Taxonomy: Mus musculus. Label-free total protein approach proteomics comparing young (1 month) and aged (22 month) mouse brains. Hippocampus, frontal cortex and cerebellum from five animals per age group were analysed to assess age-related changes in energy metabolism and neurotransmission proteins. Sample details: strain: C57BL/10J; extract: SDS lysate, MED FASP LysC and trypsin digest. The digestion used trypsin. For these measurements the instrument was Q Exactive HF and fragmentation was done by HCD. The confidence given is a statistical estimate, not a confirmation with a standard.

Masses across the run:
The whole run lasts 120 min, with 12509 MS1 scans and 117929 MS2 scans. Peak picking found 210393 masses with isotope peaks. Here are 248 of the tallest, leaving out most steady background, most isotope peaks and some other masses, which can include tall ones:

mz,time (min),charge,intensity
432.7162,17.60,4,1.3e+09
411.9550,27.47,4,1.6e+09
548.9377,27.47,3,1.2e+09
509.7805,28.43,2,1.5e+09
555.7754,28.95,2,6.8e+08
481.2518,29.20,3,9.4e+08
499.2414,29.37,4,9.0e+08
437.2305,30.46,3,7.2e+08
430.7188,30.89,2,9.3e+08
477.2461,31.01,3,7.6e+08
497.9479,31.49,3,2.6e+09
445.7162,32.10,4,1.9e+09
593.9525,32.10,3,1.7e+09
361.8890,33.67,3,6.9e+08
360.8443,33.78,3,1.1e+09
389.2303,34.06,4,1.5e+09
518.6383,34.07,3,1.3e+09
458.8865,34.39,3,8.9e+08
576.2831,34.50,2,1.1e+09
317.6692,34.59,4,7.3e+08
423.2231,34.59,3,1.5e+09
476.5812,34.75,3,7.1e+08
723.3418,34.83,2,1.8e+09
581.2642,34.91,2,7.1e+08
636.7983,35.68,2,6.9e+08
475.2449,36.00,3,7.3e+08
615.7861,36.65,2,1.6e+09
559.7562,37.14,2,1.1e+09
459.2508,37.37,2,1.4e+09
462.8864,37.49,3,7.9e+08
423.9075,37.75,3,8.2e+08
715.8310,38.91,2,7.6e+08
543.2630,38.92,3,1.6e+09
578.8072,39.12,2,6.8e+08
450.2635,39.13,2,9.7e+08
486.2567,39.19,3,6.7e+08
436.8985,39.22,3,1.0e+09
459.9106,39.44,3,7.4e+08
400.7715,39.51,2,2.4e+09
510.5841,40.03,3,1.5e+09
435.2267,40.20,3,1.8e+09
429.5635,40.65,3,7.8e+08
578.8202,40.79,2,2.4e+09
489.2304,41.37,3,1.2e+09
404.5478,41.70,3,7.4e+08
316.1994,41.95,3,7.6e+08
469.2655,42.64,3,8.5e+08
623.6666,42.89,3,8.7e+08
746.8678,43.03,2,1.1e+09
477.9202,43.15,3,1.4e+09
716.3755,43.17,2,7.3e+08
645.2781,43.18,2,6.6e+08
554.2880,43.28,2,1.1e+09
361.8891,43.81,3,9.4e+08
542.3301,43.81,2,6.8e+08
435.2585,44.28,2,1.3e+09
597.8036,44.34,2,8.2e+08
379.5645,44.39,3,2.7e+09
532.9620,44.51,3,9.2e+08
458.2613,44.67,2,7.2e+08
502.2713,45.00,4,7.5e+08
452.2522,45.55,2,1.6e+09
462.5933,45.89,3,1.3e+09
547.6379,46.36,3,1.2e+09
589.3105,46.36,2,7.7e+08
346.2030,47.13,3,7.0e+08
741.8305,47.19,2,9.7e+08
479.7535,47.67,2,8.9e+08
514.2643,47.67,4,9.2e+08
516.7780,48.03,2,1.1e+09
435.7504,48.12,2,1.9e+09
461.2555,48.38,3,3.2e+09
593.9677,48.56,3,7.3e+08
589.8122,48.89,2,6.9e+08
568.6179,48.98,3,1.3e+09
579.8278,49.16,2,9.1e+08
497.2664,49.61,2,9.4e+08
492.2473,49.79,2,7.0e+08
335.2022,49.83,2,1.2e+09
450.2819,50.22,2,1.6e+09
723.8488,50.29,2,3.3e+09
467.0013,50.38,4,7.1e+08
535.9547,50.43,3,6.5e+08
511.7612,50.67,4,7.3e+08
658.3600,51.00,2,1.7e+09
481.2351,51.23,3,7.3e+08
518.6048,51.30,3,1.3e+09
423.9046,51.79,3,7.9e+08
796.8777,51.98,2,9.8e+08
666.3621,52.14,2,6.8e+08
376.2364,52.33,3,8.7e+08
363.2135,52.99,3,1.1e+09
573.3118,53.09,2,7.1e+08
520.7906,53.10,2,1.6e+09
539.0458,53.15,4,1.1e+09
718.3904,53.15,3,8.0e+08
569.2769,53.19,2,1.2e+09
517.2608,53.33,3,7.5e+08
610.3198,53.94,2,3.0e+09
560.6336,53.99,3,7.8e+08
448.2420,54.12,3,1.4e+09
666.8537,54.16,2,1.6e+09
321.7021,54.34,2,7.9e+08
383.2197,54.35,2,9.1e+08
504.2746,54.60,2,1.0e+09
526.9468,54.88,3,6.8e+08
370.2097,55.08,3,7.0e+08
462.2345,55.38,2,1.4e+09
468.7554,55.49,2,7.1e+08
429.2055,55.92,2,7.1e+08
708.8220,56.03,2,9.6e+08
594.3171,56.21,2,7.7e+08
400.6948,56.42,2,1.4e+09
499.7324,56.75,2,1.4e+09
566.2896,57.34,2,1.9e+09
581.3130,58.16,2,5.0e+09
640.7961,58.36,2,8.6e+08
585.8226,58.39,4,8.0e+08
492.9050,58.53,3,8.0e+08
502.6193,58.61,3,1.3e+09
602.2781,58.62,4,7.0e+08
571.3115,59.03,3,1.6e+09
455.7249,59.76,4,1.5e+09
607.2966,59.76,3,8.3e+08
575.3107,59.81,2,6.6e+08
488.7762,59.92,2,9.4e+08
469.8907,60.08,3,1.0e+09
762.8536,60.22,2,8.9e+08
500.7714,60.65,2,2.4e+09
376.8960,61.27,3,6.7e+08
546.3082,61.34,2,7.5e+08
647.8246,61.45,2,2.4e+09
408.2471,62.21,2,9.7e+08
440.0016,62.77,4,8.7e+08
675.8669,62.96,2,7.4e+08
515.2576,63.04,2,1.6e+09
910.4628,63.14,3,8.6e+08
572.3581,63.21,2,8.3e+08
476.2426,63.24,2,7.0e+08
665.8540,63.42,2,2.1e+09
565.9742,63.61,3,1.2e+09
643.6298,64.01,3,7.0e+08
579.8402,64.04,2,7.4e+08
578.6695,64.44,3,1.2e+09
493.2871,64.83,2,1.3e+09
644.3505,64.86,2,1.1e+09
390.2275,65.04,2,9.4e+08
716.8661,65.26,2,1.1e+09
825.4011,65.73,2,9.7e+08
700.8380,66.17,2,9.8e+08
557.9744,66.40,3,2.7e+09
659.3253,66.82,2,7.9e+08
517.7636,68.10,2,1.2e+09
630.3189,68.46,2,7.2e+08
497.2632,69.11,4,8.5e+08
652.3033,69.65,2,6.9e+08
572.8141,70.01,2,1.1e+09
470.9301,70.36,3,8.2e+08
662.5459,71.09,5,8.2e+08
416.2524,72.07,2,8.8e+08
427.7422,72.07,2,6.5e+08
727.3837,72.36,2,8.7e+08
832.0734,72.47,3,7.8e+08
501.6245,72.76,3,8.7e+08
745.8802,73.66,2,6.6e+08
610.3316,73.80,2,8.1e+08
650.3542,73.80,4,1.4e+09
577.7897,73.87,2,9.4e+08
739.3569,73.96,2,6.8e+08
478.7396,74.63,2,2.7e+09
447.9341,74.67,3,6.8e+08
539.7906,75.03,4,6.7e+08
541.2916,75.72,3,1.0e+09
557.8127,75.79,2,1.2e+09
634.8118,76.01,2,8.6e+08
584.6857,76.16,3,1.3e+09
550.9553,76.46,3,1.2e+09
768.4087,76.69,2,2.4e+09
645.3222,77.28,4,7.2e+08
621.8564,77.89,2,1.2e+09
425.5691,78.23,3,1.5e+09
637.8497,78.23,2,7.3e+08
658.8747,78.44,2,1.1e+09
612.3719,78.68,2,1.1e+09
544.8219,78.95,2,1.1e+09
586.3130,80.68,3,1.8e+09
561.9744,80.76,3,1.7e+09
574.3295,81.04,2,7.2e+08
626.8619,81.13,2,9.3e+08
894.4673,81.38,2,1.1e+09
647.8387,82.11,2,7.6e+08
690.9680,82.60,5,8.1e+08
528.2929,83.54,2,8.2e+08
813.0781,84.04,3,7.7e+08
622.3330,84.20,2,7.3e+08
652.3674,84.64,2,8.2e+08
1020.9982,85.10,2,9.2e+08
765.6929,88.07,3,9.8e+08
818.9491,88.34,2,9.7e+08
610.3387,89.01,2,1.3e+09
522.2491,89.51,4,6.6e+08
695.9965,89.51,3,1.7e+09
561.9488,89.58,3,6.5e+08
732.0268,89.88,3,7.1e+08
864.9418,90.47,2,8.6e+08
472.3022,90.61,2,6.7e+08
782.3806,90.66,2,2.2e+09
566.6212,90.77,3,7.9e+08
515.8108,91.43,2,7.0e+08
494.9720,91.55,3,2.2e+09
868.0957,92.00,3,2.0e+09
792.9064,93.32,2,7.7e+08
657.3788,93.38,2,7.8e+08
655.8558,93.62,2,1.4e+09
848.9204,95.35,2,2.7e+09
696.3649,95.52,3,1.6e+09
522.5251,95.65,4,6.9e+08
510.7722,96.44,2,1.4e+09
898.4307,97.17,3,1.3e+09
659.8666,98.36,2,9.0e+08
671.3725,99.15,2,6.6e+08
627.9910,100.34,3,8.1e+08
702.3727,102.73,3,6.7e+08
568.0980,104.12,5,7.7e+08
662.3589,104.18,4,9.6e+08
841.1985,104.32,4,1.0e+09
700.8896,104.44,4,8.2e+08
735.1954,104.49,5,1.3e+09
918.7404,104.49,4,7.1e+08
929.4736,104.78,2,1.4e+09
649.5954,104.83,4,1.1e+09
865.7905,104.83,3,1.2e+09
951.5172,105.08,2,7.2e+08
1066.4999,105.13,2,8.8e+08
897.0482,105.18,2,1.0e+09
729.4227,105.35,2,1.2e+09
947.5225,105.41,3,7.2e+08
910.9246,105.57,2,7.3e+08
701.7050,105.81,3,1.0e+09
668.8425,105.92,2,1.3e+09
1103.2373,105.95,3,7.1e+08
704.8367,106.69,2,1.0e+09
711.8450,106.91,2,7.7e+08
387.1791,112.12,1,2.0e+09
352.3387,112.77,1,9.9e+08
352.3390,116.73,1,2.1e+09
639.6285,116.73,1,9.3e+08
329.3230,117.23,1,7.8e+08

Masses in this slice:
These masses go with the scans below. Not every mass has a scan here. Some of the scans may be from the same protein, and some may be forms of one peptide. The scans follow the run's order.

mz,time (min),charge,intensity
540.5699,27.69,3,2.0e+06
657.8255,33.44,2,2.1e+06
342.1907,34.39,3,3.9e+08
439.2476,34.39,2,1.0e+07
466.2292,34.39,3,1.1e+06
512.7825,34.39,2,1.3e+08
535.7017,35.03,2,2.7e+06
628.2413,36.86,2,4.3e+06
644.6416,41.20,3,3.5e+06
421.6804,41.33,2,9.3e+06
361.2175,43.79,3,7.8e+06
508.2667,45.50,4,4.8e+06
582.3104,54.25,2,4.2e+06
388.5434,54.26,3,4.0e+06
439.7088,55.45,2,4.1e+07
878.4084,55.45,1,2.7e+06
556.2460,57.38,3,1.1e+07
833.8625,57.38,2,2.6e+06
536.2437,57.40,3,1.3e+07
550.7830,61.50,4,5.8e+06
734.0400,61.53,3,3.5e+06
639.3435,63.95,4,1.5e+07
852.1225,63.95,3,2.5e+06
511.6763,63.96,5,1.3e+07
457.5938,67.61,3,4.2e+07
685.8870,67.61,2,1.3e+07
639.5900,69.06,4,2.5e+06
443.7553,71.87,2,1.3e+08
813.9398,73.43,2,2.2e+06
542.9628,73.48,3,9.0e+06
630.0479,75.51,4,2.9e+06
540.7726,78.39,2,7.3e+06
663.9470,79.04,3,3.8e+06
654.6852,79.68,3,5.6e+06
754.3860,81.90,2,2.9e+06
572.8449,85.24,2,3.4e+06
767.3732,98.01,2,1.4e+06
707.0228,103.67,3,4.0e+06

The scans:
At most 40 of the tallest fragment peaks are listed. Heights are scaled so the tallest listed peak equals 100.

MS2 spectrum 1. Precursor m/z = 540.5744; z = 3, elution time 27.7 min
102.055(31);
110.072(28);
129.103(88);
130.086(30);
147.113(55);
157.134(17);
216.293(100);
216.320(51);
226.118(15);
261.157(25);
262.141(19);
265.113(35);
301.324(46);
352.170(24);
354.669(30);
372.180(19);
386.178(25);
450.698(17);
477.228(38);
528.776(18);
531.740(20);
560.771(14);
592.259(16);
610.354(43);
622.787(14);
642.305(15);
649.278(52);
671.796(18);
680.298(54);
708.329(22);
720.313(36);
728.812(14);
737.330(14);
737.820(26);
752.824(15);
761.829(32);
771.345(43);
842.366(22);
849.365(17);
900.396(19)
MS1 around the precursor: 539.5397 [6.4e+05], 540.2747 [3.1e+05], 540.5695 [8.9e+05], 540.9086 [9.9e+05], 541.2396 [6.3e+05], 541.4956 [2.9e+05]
Candidate sequences:
#1 PGCRDLEEAGDSGADK: 90%
Peak assignments:
102.055: imm E
129.103: y1-H2O
130.086: y1-NH3
147.113: y1
262.141: y2
265.113: b5++
372.180: internal LEE
386.178: b7++
450.698: b8++
477.228: y5
592.259: y6
642.305: b6
649.278: y7
720.313: y8
752.824: y15-H2O++
761.829: y15++
771.345: b7
849.365: y9
900.396: b8

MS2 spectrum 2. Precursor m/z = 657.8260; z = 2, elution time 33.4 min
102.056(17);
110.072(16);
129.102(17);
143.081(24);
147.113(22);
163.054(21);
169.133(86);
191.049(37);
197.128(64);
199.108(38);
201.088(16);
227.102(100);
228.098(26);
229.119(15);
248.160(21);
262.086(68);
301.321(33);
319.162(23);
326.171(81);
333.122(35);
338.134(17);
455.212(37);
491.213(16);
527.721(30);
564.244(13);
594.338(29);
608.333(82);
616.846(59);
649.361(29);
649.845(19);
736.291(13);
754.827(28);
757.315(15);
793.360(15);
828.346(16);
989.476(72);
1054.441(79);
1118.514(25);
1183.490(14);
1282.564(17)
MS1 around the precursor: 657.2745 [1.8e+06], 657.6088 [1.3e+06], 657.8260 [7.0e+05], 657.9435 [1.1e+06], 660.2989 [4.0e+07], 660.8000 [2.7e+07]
Candidate sequences:
#1 PVEPVEETADTK: 80%
#2 none of these: 20%
Peak assignments:
102.056: imm E
129.102: y1-H2O
147.113: y1
169.133: a2
197.128: b2
248.160: y2
326.171: b3
455.212: internal EPVE
793.360: y7
989.476: y9
1118.514: y10

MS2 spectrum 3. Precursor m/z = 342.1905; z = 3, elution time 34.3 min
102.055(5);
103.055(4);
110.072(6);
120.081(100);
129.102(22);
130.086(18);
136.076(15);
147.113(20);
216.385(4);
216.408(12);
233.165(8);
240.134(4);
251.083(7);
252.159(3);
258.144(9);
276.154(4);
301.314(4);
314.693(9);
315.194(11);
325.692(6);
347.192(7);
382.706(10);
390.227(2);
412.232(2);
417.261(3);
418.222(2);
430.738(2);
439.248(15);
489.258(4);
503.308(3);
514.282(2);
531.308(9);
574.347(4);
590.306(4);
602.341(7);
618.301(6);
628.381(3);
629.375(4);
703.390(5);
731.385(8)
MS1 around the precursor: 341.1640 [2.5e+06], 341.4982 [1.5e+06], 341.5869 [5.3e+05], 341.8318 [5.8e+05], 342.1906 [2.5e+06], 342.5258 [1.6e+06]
Candidate sequences:
#1 FIRNFAEK: 99%
Peak assignments:
102.055: imm E
120.081: imm F
129.102: y1-H2O
130.086: y1-NH3
147.113: y1
233.165: a2
258.144: y2-H2O
276.154: y2
347.192: y3
382.706: y6++
417.261: b3
418.222: internal RNF
430.738: y7-NH3++
439.248: y7++
489.258: internal RNFA
503.308: a4
514.282: b4-NH3
531.308: b4

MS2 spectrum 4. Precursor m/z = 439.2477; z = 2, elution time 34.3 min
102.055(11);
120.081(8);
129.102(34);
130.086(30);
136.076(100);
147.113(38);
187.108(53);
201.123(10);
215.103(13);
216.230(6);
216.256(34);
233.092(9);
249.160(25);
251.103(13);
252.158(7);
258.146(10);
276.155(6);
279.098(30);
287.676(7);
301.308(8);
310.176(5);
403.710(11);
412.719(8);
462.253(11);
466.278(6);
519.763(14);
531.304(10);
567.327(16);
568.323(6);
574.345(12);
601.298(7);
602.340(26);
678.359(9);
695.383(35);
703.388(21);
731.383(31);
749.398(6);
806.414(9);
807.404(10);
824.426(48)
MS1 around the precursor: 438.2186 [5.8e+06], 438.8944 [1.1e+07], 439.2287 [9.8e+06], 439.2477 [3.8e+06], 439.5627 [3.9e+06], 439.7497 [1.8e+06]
Candidate sequences:
#1 IRNFAEK: 90%
Peak assignments:
102.055: imm E
120.081: imm F
129.102: y1-H2O
130.086: y1-NH3
147.113: y1
258.146: y2-H2O
276.155: y2
531.304: b4
574.345: a5
602.340: b5
703.388: a6
731.383: b6

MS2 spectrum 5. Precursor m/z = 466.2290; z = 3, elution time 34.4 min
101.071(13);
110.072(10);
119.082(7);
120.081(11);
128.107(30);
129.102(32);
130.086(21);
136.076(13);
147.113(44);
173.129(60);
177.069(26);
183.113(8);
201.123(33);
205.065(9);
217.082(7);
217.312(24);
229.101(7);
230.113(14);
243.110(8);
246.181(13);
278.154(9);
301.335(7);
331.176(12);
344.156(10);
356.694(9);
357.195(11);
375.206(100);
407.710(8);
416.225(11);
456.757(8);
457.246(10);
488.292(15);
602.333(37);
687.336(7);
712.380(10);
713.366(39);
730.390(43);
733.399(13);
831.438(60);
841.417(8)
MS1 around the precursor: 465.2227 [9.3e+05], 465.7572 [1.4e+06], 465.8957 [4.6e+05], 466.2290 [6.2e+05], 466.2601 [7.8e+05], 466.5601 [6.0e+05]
Candidate sequences:
#1 TCSGGSAVLCRDVK at M+1: 80%
#2 none of these: 20%
Peak assignments:
129.102: y1-H2O
130.086: y1-NH3
147.113: y1
177.069: a2
205.065: b2
246.181: y2
733.399: y6

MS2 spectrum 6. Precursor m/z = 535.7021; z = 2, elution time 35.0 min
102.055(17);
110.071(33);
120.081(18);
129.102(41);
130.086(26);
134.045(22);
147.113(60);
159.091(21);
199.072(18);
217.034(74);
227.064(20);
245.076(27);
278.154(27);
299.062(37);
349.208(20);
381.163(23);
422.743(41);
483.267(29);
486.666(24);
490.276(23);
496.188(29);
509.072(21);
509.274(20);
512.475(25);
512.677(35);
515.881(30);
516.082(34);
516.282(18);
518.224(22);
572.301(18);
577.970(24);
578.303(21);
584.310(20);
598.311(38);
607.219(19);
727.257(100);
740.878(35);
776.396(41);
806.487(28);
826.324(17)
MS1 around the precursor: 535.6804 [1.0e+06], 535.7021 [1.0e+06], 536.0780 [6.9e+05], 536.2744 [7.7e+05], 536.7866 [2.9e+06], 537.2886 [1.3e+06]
Candidate sequences:
#1 EDVCQDCMK: 99%
Peak assignments:
102.055: a1
129.102: y1-H2O
130.086: y1-NH3
147.113: y1
227.064: b2-H2O
245.076: b2
278.154: y2
381.163: y3
496.188: y4
607.219: y5-NH3
727.257: y6
826.324: y7

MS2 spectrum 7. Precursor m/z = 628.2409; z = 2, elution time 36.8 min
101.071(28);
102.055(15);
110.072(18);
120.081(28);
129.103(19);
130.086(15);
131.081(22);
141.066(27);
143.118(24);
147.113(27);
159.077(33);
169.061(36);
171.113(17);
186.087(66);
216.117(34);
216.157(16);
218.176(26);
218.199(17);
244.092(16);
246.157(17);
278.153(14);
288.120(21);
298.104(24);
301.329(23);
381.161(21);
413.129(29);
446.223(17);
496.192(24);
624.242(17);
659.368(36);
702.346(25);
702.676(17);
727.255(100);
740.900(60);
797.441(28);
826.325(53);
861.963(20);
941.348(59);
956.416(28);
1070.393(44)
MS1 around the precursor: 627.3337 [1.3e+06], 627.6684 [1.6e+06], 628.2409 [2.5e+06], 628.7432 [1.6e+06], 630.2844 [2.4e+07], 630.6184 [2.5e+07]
Relative to scan 6, this peptide measures about 185.08 Da heavier. Shared peaks include that scan's y1, y2, y3, y4, y6 and y7.
Candidate sequences:
#1 ANEDVCQDCMK: 99%
Peak assignments:
101.071: imm Q
102.055: imm E
129.103: y1-H2O
130.086: y1-NH3
147.113: y1
169.061: b2-NH3
186.087: b2
244.092: internal NE
278.153: y2
298.104: b3-NH3
381.161: y3
413.129: b4-NH3
496.192: y4
624.242: y5
727.255: y6
826.325: y7
941.348: y8
1070.393: y9

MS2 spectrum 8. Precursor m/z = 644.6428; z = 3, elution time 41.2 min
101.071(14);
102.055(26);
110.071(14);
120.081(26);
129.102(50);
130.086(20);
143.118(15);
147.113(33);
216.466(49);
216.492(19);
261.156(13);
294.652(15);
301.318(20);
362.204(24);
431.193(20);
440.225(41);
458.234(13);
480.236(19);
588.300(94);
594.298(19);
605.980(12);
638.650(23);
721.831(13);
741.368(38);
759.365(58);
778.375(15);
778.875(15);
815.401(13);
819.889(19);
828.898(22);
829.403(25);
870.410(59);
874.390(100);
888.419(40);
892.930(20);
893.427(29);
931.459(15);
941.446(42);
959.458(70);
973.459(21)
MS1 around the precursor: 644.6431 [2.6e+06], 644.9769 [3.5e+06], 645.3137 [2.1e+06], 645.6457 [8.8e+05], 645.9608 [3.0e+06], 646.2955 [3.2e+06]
Candidate sequences:
#1 ETARPGFEAVDGNPETNK: 99%
Peak assignments:
102.055: a1
120.081: imm F
129.102: y1-H2O
130.086: y1-NH3
147.113: y1
261.156: y2
294.652: y5++
362.204: y3
431.193: internal PGFE
440.225: b4-H2O
458.234: b4
480.236: b9++
588.300: y5
594.298: b6-H2O
741.368: b7-H2O
870.410: b8-H2O
874.390: y8
888.419: b8
892.930: y17-H2O++
893.427: y17-NH3++
931.459: a9
941.446: b9-H2O
959.458: b9
973.459: y9

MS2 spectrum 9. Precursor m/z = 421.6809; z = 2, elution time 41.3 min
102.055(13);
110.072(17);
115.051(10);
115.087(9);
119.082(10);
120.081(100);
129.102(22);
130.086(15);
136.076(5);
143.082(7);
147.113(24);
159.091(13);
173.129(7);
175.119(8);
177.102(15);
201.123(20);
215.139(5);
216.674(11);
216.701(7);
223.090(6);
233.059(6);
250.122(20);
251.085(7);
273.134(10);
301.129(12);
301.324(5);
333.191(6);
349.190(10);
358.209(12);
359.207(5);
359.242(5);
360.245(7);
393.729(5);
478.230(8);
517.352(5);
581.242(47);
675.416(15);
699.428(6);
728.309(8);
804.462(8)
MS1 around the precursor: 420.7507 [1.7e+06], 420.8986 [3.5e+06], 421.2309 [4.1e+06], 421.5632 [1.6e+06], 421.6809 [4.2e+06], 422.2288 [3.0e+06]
Candidate sequences:
#1 GGFCEVCK: 99%
Peak assignments:
102.055: imm E
115.051: b2
120.081: imm F
129.102: y1-H2O
130.086: y1-NH3
147.113: y1
223.090: internal FC-CO
233.059: internal CE
250.122: y2
251.085: internal FC
349.190: y3
478.230: y4
581.242: y5
728.309: y6

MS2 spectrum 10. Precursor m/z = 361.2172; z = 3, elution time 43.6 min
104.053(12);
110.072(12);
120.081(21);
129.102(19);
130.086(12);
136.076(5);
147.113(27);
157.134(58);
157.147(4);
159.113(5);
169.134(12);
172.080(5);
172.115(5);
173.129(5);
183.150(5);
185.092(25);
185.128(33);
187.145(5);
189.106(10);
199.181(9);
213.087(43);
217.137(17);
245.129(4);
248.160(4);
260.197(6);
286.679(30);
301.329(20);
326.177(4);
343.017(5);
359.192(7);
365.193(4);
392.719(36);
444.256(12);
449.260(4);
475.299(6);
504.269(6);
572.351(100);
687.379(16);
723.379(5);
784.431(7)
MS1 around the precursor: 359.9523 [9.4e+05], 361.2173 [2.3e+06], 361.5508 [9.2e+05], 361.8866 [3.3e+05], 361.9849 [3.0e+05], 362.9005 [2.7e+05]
Candidate sequences:
#1 ALLPDPARTK: 99%
Peak assignments:
129.102: y1-H2O
130.086: y1-NH3
147.113: y1
157.134: a2
185.092: internal PD-CO
185.128: b2
213.087: internal PD
248.160: y2
286.679: y5++
392.719: y7++
449.260: y8++
475.299: y4
572.351: y5
687.379: y6
784.431: y7

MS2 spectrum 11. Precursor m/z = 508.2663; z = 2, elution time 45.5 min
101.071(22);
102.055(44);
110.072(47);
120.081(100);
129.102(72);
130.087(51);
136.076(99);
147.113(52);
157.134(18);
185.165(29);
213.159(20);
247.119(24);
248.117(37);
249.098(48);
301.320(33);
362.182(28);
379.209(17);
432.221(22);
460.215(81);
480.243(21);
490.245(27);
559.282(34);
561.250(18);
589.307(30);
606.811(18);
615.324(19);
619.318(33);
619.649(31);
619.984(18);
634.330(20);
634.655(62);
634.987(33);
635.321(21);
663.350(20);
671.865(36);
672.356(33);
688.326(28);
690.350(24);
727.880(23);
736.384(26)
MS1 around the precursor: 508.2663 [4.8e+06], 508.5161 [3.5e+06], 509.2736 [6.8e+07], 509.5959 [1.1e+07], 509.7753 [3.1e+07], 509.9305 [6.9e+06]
Candidate sequences: unidentified

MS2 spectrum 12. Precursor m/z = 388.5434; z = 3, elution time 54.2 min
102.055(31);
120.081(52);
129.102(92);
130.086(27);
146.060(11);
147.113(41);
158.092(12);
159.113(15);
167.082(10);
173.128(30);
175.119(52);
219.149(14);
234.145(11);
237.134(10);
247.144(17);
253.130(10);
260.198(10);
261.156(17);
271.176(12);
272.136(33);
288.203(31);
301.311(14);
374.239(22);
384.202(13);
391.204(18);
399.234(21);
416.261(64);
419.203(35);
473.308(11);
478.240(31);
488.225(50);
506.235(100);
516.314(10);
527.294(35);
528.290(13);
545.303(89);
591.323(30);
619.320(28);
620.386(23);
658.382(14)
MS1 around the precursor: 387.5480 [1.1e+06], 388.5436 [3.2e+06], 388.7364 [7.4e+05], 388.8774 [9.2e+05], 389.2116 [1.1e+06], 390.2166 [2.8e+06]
Candidate sequences:
#1 RDFSLEQLR: 99%
Peak assignments:
102.055: imm E
120.081: imm F
158.092: y1-NH3
175.119: y1
271.176: y2-NH3
272.136: b2
288.203: y2
391.204: a3
399.234: y3-NH3
416.261: y3
419.203: b3
478.240: a4
488.225: b4-H2O
506.235: b4
527.294: y4-H2O
545.303: y4
591.323: a5
619.320: b5
658.382: y5

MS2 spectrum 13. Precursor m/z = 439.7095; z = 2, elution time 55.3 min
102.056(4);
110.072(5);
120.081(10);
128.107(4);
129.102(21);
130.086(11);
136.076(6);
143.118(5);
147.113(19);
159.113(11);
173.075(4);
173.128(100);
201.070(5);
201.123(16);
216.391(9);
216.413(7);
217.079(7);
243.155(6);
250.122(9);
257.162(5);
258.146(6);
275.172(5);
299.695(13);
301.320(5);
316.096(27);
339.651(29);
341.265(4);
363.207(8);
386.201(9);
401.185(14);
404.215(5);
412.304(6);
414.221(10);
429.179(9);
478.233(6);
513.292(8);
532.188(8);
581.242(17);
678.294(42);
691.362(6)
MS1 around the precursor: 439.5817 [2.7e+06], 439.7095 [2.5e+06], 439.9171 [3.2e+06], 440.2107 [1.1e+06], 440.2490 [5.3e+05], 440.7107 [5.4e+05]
Candidate sequences:
#1 SLPCDICK: 99%
Peak assignments:
129.102: y1-H2O
130.086: y1-NH3
147.113: y1
173.075: internal PC-CO
173.128: a2
201.070: internal PC
201.123: b2
250.122: y2
316.096: internal PCD
339.651: y6++
363.207: y3
401.185: b4
429.179: internal LPCD
478.233: y4
532.188: internal PCDIC
581.242: y5
678.294: y6

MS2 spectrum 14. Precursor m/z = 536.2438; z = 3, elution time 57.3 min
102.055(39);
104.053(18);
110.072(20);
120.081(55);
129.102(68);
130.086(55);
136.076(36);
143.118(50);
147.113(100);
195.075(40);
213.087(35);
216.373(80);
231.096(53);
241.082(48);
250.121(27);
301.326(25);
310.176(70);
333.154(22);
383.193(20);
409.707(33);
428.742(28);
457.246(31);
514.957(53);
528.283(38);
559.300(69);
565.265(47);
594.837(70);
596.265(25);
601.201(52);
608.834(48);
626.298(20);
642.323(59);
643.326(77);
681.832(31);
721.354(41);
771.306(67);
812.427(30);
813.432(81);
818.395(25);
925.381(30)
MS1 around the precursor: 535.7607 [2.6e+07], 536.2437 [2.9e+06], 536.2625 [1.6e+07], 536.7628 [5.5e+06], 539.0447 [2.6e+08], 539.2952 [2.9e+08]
Candidate sequences:
#1 EDCDRLGPGVSDICK: 90%
Peak assignments:
102.055: a1
129.102: y1-H2O
130.086: y1-NH3
147.113: y1
250.121: y2
409.707: y8++
565.265: y5
601.201: b5-H2O
681.832: y13++
721.354: y7
771.306: b7-H2O
925.381: b9-H2O
Probably co-isolated: EEGLNAFYK, 2+, precursor 535.76. Ions: y2 310.176, y3 457.246, y4 528.283, y5 642.323, y7 812.427

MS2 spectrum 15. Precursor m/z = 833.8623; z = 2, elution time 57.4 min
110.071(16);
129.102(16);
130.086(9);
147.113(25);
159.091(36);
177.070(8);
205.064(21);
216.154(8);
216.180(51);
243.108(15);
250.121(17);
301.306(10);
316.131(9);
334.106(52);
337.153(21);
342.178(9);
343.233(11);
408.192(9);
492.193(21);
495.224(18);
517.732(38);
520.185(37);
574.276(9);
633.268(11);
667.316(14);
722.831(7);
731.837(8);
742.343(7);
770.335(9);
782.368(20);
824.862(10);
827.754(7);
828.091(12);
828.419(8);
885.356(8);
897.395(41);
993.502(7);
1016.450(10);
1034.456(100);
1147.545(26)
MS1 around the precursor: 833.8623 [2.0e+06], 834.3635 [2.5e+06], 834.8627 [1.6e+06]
Candidate sequences:
#1 TCEWIHDSSLSASCK: 99%
Peak assignments:
110.071: imm H
129.102: y1-H2O
130.086: y1-NH3
147.113: y1
159.091: imm W
177.070: a2
205.064: b2
250.121: y2
316.131: internal EW
334.106: b3
337.153: y3
408.192: y4
492.193: a4
495.224: y5
517.732: y10++
520.185: b4
574.276: y11++
633.268: b5
667.316: y12++
722.831: y13-H2O++
731.837: y13++
770.335: b6
782.368: y8
824.862: precursor-H2O++
885.356: b7
897.395: y9
1016.450: y10-H2O
1034.456: y10
1147.545: y11

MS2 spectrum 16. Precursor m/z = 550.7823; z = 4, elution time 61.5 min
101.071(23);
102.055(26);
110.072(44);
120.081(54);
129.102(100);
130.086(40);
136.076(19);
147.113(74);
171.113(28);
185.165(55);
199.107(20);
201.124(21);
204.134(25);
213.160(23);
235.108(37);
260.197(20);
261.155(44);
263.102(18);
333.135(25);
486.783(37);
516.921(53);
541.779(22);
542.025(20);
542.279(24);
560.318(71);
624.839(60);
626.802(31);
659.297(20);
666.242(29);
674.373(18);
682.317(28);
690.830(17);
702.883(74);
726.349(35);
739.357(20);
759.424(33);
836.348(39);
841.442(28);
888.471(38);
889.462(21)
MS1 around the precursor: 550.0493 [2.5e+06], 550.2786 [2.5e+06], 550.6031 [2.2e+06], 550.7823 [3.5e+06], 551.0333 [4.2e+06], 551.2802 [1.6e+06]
Candidate sequences:
#1 QDSNHTIGVEFGSRVVNVGGK: 90%
Peak assignments:
101.071: a1
102.055: imm E
110.072: imm H
120.081: imm F
129.102: y1-H2O
130.086: y1-NH3
147.113: y1
171.113: internal IG
204.134: y2
261.155: y3
333.135: b6-H2O++
486.783: y10++
560.318: y11++
624.839: y12++
666.242: b6-NH3
674.373: y13++
702.883: y14++
759.424: y15++
836.348: b8-NH3

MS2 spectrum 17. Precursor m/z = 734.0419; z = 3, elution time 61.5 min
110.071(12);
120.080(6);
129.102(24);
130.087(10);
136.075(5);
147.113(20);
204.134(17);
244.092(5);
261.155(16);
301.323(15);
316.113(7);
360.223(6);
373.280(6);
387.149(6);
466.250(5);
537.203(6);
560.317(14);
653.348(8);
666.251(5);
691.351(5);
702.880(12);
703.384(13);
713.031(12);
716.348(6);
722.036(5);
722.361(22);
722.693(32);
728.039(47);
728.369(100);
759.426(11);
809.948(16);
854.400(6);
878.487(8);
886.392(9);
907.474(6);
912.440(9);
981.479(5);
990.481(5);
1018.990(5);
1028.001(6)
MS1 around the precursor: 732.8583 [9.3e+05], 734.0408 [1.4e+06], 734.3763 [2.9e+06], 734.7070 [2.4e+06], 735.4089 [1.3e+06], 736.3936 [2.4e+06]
The same neutral mass as scan 16, at another charge and at about the same time. Recurring here: that scan's y1, y2, y3, y11++, y14++ and y15++.
Candidate sequences:
#1 QDSNHTIGVEFGSRVVNVGGK: 99%
Peak assignments:
110.071: imm H
120.080: imm F
129.102: y1-H2O
130.087: y1-NH3
147.113: y1
204.134: y2
244.092: b2
261.155: y3
360.223: y4
560.317: y11++
666.251: b6-NH3
691.351: y20+++
702.880: y14++
703.384: y14++ isotope
728.039: precursor-H2O+++
728.369: precursor-NH3+++
759.426: y15++
809.948: y16++
912.440: b17-NH3++
990.481: b19-NH3++
1018.990: b20-NH3++

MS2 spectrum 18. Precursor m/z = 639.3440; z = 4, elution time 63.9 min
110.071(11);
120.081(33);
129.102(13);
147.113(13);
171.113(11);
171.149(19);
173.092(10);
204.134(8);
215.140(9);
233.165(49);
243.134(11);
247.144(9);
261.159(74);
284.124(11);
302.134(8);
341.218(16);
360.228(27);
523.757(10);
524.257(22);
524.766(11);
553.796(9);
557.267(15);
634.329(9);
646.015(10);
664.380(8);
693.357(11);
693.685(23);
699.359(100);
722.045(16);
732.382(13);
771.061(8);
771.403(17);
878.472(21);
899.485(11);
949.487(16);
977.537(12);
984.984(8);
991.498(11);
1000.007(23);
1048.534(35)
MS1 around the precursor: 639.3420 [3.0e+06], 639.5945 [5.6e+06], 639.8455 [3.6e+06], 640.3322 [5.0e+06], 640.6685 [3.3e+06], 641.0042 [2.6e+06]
Candidate sequences:
#1 LFVVPTDESQARIPYARVNHNK: 85%
#2 none of these: 15%
Peak assignments:
110.071: imm H
120.081: imm F
129.102: y1-H2O
147.113: y1
233.165: a2
247.144: internal FV
261.159: b2
360.228: b3
699.359: y18+++
732.382: y19+++
949.487: y16++
991.498: y17-NH3++
1000.007: y17++
1048.534: y18++

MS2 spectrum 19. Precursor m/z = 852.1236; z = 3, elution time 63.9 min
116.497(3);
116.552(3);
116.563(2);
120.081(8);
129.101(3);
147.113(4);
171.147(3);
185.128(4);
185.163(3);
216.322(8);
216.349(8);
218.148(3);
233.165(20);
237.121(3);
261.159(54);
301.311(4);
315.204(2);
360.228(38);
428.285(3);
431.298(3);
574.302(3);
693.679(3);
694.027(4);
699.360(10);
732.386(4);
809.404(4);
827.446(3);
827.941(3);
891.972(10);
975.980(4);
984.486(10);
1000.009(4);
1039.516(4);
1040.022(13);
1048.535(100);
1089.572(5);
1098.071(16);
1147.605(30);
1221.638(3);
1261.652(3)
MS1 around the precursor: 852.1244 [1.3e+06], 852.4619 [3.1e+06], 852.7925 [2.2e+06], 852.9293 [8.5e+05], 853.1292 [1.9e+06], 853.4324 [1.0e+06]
The same neutral mass as scan 18, in a different charge state and at about the same time. The peaks in common include scan 18's b2, b3, y1, y17++, y18++ and y19+++.
Candidate sequences:
#1 LFVVPTDESQARIPYARVNHNK: 90%
Peak assignments:
120.081: imm F
129.101: y1-H2O
147.113: y1
233.165: a2
261.159: b2
360.228: b3
732.386: y19+++
827.446: y14++
827.941: y14++ isotope
891.972: y15++
1000.009: y17++
1040.022: y18-NH3++
1048.535: y18++
1098.071: y19++
1147.605: b20++

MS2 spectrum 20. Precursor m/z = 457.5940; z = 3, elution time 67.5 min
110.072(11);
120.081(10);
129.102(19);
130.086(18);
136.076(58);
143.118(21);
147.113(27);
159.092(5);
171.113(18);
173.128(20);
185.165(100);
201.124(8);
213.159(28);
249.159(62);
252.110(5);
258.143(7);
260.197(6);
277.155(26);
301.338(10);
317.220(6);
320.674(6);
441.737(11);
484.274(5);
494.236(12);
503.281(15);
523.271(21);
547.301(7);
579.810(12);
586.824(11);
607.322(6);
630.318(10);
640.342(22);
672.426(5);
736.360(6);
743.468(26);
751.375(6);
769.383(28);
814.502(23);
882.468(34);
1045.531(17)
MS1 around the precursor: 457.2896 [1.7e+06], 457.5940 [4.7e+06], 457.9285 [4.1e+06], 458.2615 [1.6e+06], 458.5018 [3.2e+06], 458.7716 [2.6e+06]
Candidate sequences:
#1 LVLYLEHNLEK: 99%
Peak assignments:
110.072: imm H
129.102: y1-H2O
130.086: y1-NH3
136.076: imm Y
147.113: y1
185.165: a2
213.159: b2
249.159: internal LY-CO
252.110: internal HN
258.143: y2-H2O
277.155: internal LY
320.674: y5++
441.737: y7++
494.236: internal LEHN
503.281: y4
523.271: y8++
579.810: y9++
640.342: y5
751.375: y6-H2O
769.383: y6
882.468: y7
1045.531: y8
Probably co-isolated: VAAEILGIK, 2+, precursor 457.29. Ions: b2 171.113, y2 260.197, y3 317.220, b5 484.274, y6 672.426, y7 743.468, y8 814.502

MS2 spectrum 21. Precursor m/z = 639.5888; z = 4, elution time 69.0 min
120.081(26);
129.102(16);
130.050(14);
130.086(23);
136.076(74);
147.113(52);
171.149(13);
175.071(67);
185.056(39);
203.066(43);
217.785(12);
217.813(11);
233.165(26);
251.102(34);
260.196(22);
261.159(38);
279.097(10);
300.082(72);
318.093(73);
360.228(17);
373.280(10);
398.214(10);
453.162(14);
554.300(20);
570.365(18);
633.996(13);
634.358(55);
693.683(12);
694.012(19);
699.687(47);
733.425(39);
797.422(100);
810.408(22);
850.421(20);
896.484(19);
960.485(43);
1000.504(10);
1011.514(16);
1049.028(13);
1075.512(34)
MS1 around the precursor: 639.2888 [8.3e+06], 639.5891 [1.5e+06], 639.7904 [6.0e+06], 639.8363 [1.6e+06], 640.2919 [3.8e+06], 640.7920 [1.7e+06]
Compared with scan 19, the neutral mass is about 0.98 Da heavier. Recurring here: that scan's b2, b3 and y1. Moved by the same mass, divided by the ion's charge: that scan's y17++ to 1000.504, y18++ to 1049.028.
Candidate sequences:
#1 LFVVPTDESQARIPYARVNHN[+0.9840]K: 55%
#2 none of these: 45%
Peak assignments:
120.081: imm F
129.102: y1-H2O
130.086: y1-NH3
136.076: imm Y
147.113: y1
233.165: a2
261.159: b2
360.228: b3
699.687: y18+++
1000.504: y17++
1049.028: y18++

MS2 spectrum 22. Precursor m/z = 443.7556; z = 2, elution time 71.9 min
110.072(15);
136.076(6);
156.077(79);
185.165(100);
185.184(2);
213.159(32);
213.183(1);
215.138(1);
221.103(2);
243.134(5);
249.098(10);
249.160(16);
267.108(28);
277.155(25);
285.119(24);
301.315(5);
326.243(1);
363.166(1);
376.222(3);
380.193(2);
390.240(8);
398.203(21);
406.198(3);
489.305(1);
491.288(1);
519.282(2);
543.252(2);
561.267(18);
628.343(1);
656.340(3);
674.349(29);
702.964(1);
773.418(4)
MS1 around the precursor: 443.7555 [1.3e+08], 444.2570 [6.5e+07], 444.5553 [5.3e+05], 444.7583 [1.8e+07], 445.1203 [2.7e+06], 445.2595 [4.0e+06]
Compared with scan 20, this peptide measures about 484.26 Da lighter. Shared peaks include that scan's b2. Shifted by that mass: that scan's y5 to 156.077 (y1 here), y6 to 285.119 (y2 here), y7 to 398.203 (y3 here), y8 to 561.267 (y4 here).
Candidate sequences:
#1 LVLYLEH: 99%
Peak assignments:
110.072: imm H
136.076: imm Y
156.077: y1
185.165: a2
213.159: b2
215.138: internal LE-CO
243.134: internal LE
249.160: internal LY-CO
267.108: y2-H2O
277.155: internal LY
285.119: y2
326.243: b3
376.222: internal VLY
380.193: y3-H2O
390.240: internal LYL
398.203: y3
406.198: internal YLE
489.305: b4
519.282: internal LYLE
543.252: y4-H2O
561.267: y4
656.340: y5-H2O
674.349: y5
773.418: y6

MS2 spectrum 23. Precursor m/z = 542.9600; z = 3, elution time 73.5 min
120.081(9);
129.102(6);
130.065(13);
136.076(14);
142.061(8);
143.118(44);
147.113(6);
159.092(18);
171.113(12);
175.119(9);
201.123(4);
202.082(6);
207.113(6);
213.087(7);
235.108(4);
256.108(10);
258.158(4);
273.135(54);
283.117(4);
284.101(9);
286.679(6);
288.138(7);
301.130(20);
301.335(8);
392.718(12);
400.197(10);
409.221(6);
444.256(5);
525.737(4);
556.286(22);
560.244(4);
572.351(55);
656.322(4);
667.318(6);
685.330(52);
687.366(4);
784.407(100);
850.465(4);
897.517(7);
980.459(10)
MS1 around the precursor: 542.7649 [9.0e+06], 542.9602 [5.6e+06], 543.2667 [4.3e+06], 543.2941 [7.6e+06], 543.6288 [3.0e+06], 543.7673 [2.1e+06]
Compared with scan 10, the neutral mass is about 545.23 Da heavier. Recurring here: scan 10's y1, y5, y5++ and y7++.
Candidate sequences:
#1 GLSNACALLPDPARTK: 90%
Peak assignments:
129.102: y1-H2O
143.118: a2
147.113: y1
171.113: b2
286.679: y5++
288.138: internal CAL
392.718: y7++
572.351: y5
897.517: y8
Probably co-isolated: NWVEFYAR, 2+, precursor 542.77. Ions: y1 175.119, b2 301.130, b3 400.197, y3 409.221, y4 556.286, y5 685.330

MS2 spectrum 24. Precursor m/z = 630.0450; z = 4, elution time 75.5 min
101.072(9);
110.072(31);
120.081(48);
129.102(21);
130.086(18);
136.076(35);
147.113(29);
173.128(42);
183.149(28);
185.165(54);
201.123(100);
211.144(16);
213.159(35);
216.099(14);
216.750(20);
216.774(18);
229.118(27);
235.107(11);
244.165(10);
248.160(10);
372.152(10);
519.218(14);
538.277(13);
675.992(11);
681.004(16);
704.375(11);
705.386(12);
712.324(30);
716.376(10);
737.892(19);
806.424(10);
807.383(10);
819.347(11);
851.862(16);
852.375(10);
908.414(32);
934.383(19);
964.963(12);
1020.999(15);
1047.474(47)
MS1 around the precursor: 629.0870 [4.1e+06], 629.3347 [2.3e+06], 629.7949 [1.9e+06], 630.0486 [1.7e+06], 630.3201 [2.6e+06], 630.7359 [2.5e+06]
Candidate sequences: unassigned

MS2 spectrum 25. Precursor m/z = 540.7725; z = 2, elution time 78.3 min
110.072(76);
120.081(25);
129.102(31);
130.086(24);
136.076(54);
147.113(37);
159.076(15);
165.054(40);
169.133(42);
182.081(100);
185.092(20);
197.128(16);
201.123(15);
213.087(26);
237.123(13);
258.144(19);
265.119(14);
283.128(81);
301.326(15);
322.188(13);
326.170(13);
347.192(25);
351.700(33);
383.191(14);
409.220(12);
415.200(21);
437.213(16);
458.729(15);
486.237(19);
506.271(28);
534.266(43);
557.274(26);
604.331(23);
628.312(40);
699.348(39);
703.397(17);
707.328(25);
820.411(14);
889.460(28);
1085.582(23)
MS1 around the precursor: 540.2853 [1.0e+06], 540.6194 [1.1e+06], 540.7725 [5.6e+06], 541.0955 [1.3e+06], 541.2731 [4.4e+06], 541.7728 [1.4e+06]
Candidate sequences:
#1 APSMVAAAVTY: 99%
Peak assignments:
136.076: imm Y
182.081: y1
265.119: y2-H2O
283.128: y2
415.200: internal PSMV
486.237: b5
557.274: b6
628.312: b7
699.348: b8

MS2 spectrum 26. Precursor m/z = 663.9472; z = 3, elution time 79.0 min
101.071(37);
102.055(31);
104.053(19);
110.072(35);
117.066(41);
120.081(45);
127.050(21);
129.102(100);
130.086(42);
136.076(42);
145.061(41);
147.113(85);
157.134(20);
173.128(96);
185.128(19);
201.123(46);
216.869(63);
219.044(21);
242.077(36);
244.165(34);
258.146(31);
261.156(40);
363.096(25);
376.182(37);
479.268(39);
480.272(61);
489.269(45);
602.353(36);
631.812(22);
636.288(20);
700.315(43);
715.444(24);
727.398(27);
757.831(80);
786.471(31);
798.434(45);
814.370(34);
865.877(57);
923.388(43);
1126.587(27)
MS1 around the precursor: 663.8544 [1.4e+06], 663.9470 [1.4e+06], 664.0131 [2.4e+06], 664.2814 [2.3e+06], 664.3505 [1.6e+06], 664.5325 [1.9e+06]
Candidate sequences:
#1 GSDCIDQFRAMQECMQK: 90%
Peak assignments:
101.071: imm Q
102.055: imm E
104.053: imm M
117.066: a2
120.081: imm F
127.050: b2-H2O
129.102: y1-H2O
130.086: y1-NH3
145.061: b2
147.113: y1
219.044: internal DC
242.077: b3-H2O
258.146: y2-NH3
363.096: b4
636.288: y10++
700.315: y11++
757.831: y12++
814.370: y13++
865.877: y14++
923.388: y15++
Probably co-isolated: KIEDLGAAM[+15.9949]EEALILDNK, 3+, precursor 663.68. Ions: y2 261.156, y3 376.182, y4 489.269, y5 602.353, b7 727.398, y7 786.471, b8 798.434

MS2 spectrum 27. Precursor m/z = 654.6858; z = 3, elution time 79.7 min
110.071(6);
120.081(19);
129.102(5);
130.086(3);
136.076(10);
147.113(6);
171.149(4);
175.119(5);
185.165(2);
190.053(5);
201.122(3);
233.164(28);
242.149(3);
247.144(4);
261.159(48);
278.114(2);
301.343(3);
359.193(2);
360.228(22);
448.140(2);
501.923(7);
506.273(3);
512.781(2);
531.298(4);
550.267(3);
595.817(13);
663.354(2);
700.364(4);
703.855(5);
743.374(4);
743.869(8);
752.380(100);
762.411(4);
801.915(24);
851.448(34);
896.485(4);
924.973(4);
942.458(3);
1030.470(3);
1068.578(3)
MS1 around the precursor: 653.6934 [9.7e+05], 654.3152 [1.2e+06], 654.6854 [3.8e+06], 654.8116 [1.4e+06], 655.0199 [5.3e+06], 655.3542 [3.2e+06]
Relative to scan 18, the neutral mass is about 592.31 Da lighter. Shared peaks include that scan's b2 and b3. Moved by the same mass, divided by the ion's charge: scan 18's y17++ to 703.855 (y12++ here), y18++ to 752.380 (y13++ here).
Candidate sequences:
#1 LFVVPTDESQARIPYAR: 99%
Peak assignments:
120.081: imm F
136.076: imm Y
175.119: y1
233.164: a2
247.144: internal FV
261.159: b2
360.228: b3
506.273: y4
531.298: y9++
595.817: y10++
703.855: y12++
743.374: y13-H2O++
743.869: y13-NH3++
752.380: y13++
801.915: y14++
851.448: y15++

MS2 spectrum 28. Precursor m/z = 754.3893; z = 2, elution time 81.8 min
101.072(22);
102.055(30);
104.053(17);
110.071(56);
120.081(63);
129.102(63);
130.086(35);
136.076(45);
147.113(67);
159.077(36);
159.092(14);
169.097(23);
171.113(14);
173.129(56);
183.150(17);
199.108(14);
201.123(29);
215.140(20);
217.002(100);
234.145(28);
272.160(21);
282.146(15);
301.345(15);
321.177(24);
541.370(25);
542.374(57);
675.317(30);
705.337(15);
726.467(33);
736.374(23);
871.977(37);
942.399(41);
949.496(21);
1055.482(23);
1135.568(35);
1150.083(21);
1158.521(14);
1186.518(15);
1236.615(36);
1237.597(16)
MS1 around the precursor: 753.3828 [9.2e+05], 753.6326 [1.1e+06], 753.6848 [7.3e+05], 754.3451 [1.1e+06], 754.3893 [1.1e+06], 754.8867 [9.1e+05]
Candidate sequences:
#1 SALTGENVEEAFLK: 85%
#2 none of these: 15%
Peak assignments:
102.055: imm E
120.081: imm F
129.102: y1-H2O
130.086: y1-NH3
147.113: y1
159.077: b2
272.160: b3
736.374: y6
949.496: y8
1135.568: y10
1236.615: y11

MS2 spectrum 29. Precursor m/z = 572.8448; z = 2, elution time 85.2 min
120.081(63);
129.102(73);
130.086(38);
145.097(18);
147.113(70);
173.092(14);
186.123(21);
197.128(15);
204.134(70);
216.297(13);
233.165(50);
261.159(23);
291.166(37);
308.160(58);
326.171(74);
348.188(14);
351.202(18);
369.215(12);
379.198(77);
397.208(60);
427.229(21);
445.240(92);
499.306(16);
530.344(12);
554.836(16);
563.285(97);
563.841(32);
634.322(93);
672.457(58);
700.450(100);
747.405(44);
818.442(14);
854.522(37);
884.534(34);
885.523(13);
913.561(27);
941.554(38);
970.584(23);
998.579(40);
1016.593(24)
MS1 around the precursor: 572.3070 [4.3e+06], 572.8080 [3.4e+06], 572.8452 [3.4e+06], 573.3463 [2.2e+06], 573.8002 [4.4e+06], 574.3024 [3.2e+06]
Candidate sequences:
#1 FILLRSPGNK: 65%
#2 none of these: 35%
Peak assignments:
120.081: imm F
129.102: y1-H2O
130.086: y1-NH3
147.113: y1
233.165: a2
261.159: b2
499.306: y9++
563.841: precursor-H2O++
884.534: b8
970.584: a9
998.579: b9

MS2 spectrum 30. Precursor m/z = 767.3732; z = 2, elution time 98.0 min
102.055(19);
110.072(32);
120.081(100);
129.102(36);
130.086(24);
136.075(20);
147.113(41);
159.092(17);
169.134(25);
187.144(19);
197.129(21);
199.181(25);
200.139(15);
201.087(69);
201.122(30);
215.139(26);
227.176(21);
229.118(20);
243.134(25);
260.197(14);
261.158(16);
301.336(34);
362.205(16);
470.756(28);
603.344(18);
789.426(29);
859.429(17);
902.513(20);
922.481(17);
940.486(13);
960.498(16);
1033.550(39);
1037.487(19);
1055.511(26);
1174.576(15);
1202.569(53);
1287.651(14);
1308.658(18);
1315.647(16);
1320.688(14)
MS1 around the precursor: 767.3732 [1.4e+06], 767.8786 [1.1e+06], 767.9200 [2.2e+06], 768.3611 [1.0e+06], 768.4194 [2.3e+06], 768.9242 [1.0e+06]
Candidate sequences:
#1 DLDPEREVTFLEA: 60%
#2 none of these: 40%
Peak assignments:
102.055: imm E
120.081: imm F
201.087: y2-H2O
201.122: a2
229.118: b2
362.205: internal TFL
1037.487: b9-H2O
1055.511: b9
1174.576: a10
1202.569: b10
1287.651: a11
1315.647: b11

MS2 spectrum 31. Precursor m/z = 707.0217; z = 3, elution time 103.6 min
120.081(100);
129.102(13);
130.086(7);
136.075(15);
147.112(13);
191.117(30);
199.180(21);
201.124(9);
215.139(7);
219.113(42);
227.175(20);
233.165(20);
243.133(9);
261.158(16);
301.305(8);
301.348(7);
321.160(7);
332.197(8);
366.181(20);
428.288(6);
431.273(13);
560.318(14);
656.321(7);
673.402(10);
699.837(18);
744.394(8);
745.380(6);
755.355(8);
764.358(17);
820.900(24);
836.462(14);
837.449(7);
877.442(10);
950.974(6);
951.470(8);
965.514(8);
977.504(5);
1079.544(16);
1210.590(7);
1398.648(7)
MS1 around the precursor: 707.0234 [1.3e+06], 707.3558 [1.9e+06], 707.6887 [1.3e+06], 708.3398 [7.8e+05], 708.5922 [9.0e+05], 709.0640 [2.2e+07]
Candidate sequences: none found

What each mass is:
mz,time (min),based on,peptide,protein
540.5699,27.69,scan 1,PGCRDLEEAGDSGADK,Gbf1
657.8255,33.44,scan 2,PVEPVEETADTK (uncertain),"Chchd4, if the peptide is right"
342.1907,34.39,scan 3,FIRNFAEK,Atp5mg
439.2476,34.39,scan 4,IRNFAEK,Atp5mg
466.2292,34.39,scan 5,TCSGGSAVLCRDVK at M+1 (uncertain),"Psap, if the peptide is right"
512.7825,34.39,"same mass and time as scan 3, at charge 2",FIRNFAEK,Atp5mg
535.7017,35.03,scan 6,EDVCQDCMK,Psap
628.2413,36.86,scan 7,ANEDVCQDCMK,Psap
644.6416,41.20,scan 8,ETARPGFEAVDGNPETNK,Gbf1
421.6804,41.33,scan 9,GGFCEVCK,Psap
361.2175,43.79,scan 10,ALLPDPARTK,Psap
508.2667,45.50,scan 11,unassigned,-
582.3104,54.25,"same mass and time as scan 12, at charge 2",RDFSLEQLR,Pgrmc2
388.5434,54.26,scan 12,RDFSLEQLR,Pgrmc2
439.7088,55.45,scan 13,SLPCDICK,Psap
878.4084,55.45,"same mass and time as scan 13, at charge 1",SLPCDICK,Psap
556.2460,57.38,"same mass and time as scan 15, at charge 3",TCEWIHDSSLSASCK,Psap
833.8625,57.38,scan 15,TCEWIHDSSLSASCK,Psap
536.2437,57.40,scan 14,EDCDRLGPGVSDICK,Psap
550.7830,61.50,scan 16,QDSNHTIGVEFGSRVVNVGGK,Rab4b
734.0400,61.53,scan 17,QDSNHTIGVEFGSRVVNVGGK,Rab4b
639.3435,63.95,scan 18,LFVVPTDESQARIPYARVNHNK,Pld3
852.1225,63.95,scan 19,LFVVPTDESQARIPYARVNHNK,Pld3
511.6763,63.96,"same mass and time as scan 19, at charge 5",LFVVPTDESQARIPYARVNHNK,Pld3
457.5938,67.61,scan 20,LVLYLEHNLEK,Psap
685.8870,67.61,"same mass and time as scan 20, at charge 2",LVLYLEHNLEK,Psap
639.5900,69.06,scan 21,LFVVPTDESQARIPYARVNHN[+0.9840]K (uncertain),"Pld3, if the peptide is right"
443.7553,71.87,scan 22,LVLYLEH,Psap
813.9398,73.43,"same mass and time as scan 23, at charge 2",GLSNACALLPDPARTK,Psap
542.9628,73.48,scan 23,GLSNACALLPDPARTK,Psap
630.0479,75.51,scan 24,unassigned,-
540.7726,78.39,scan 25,APSMVAAAVTY,Atp5mg
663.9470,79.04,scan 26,GSDCIDQFRAMQECMQK,Chchd4
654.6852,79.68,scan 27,LFVVPTDESQARIPYAR,Pld3
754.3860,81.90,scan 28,SALTGENVEEAFLK,Rab4b
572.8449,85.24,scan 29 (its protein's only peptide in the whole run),FILLRSPGNK (uncertain),"Plekho2, if the peptide is right (rests on one peptide)"
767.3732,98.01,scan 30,DLDPEREVTFLEA (uncertain),"Rab4b, if the peptide is right"
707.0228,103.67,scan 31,unassigned,-

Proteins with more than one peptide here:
- Scans 1 and 8: 2 peptides of Golgi-specific brefeldin A-resistance guanine nucleotide exchange factor 1 (Gbf1, Q6DFZ1). These scans cover residues 607-624 and 659-674 of its 1861 residues.
- Scans 3, 4 and 25: 3 peptides of ATP synthase F(0) complex subunit g, mitochondrial (Atp5mg, Q9CPQ8). These scans cover residues 4-22 of its 103 residues.
- Scans 6, 7, 9, 10, 13, 14, 15, 20, 22 and 23: 10 peptides of Prosaposin (Psap, Q61207). These scans cover residues 60-67, 93-107, 192-202, 227-241, 343-358, 439-446 and 448-458 of its 557 residues. Scan 5 may belong here too.
- Scans 16, 17 and 28: 2 peptides of Ras-related protein Rab-4B (Rab4b, Q91ZR1). These scans cover residues 35-55 and 151-164 of its 213 residues. Scan 30 may belong here too.
- Scans 18, 19 and 27: 2 peptides of 5'-3' exonuclease PLD3 (Pld3, O35405). These scans cover residues 395-416 of its 488 residues. Scan 21 may belong here too.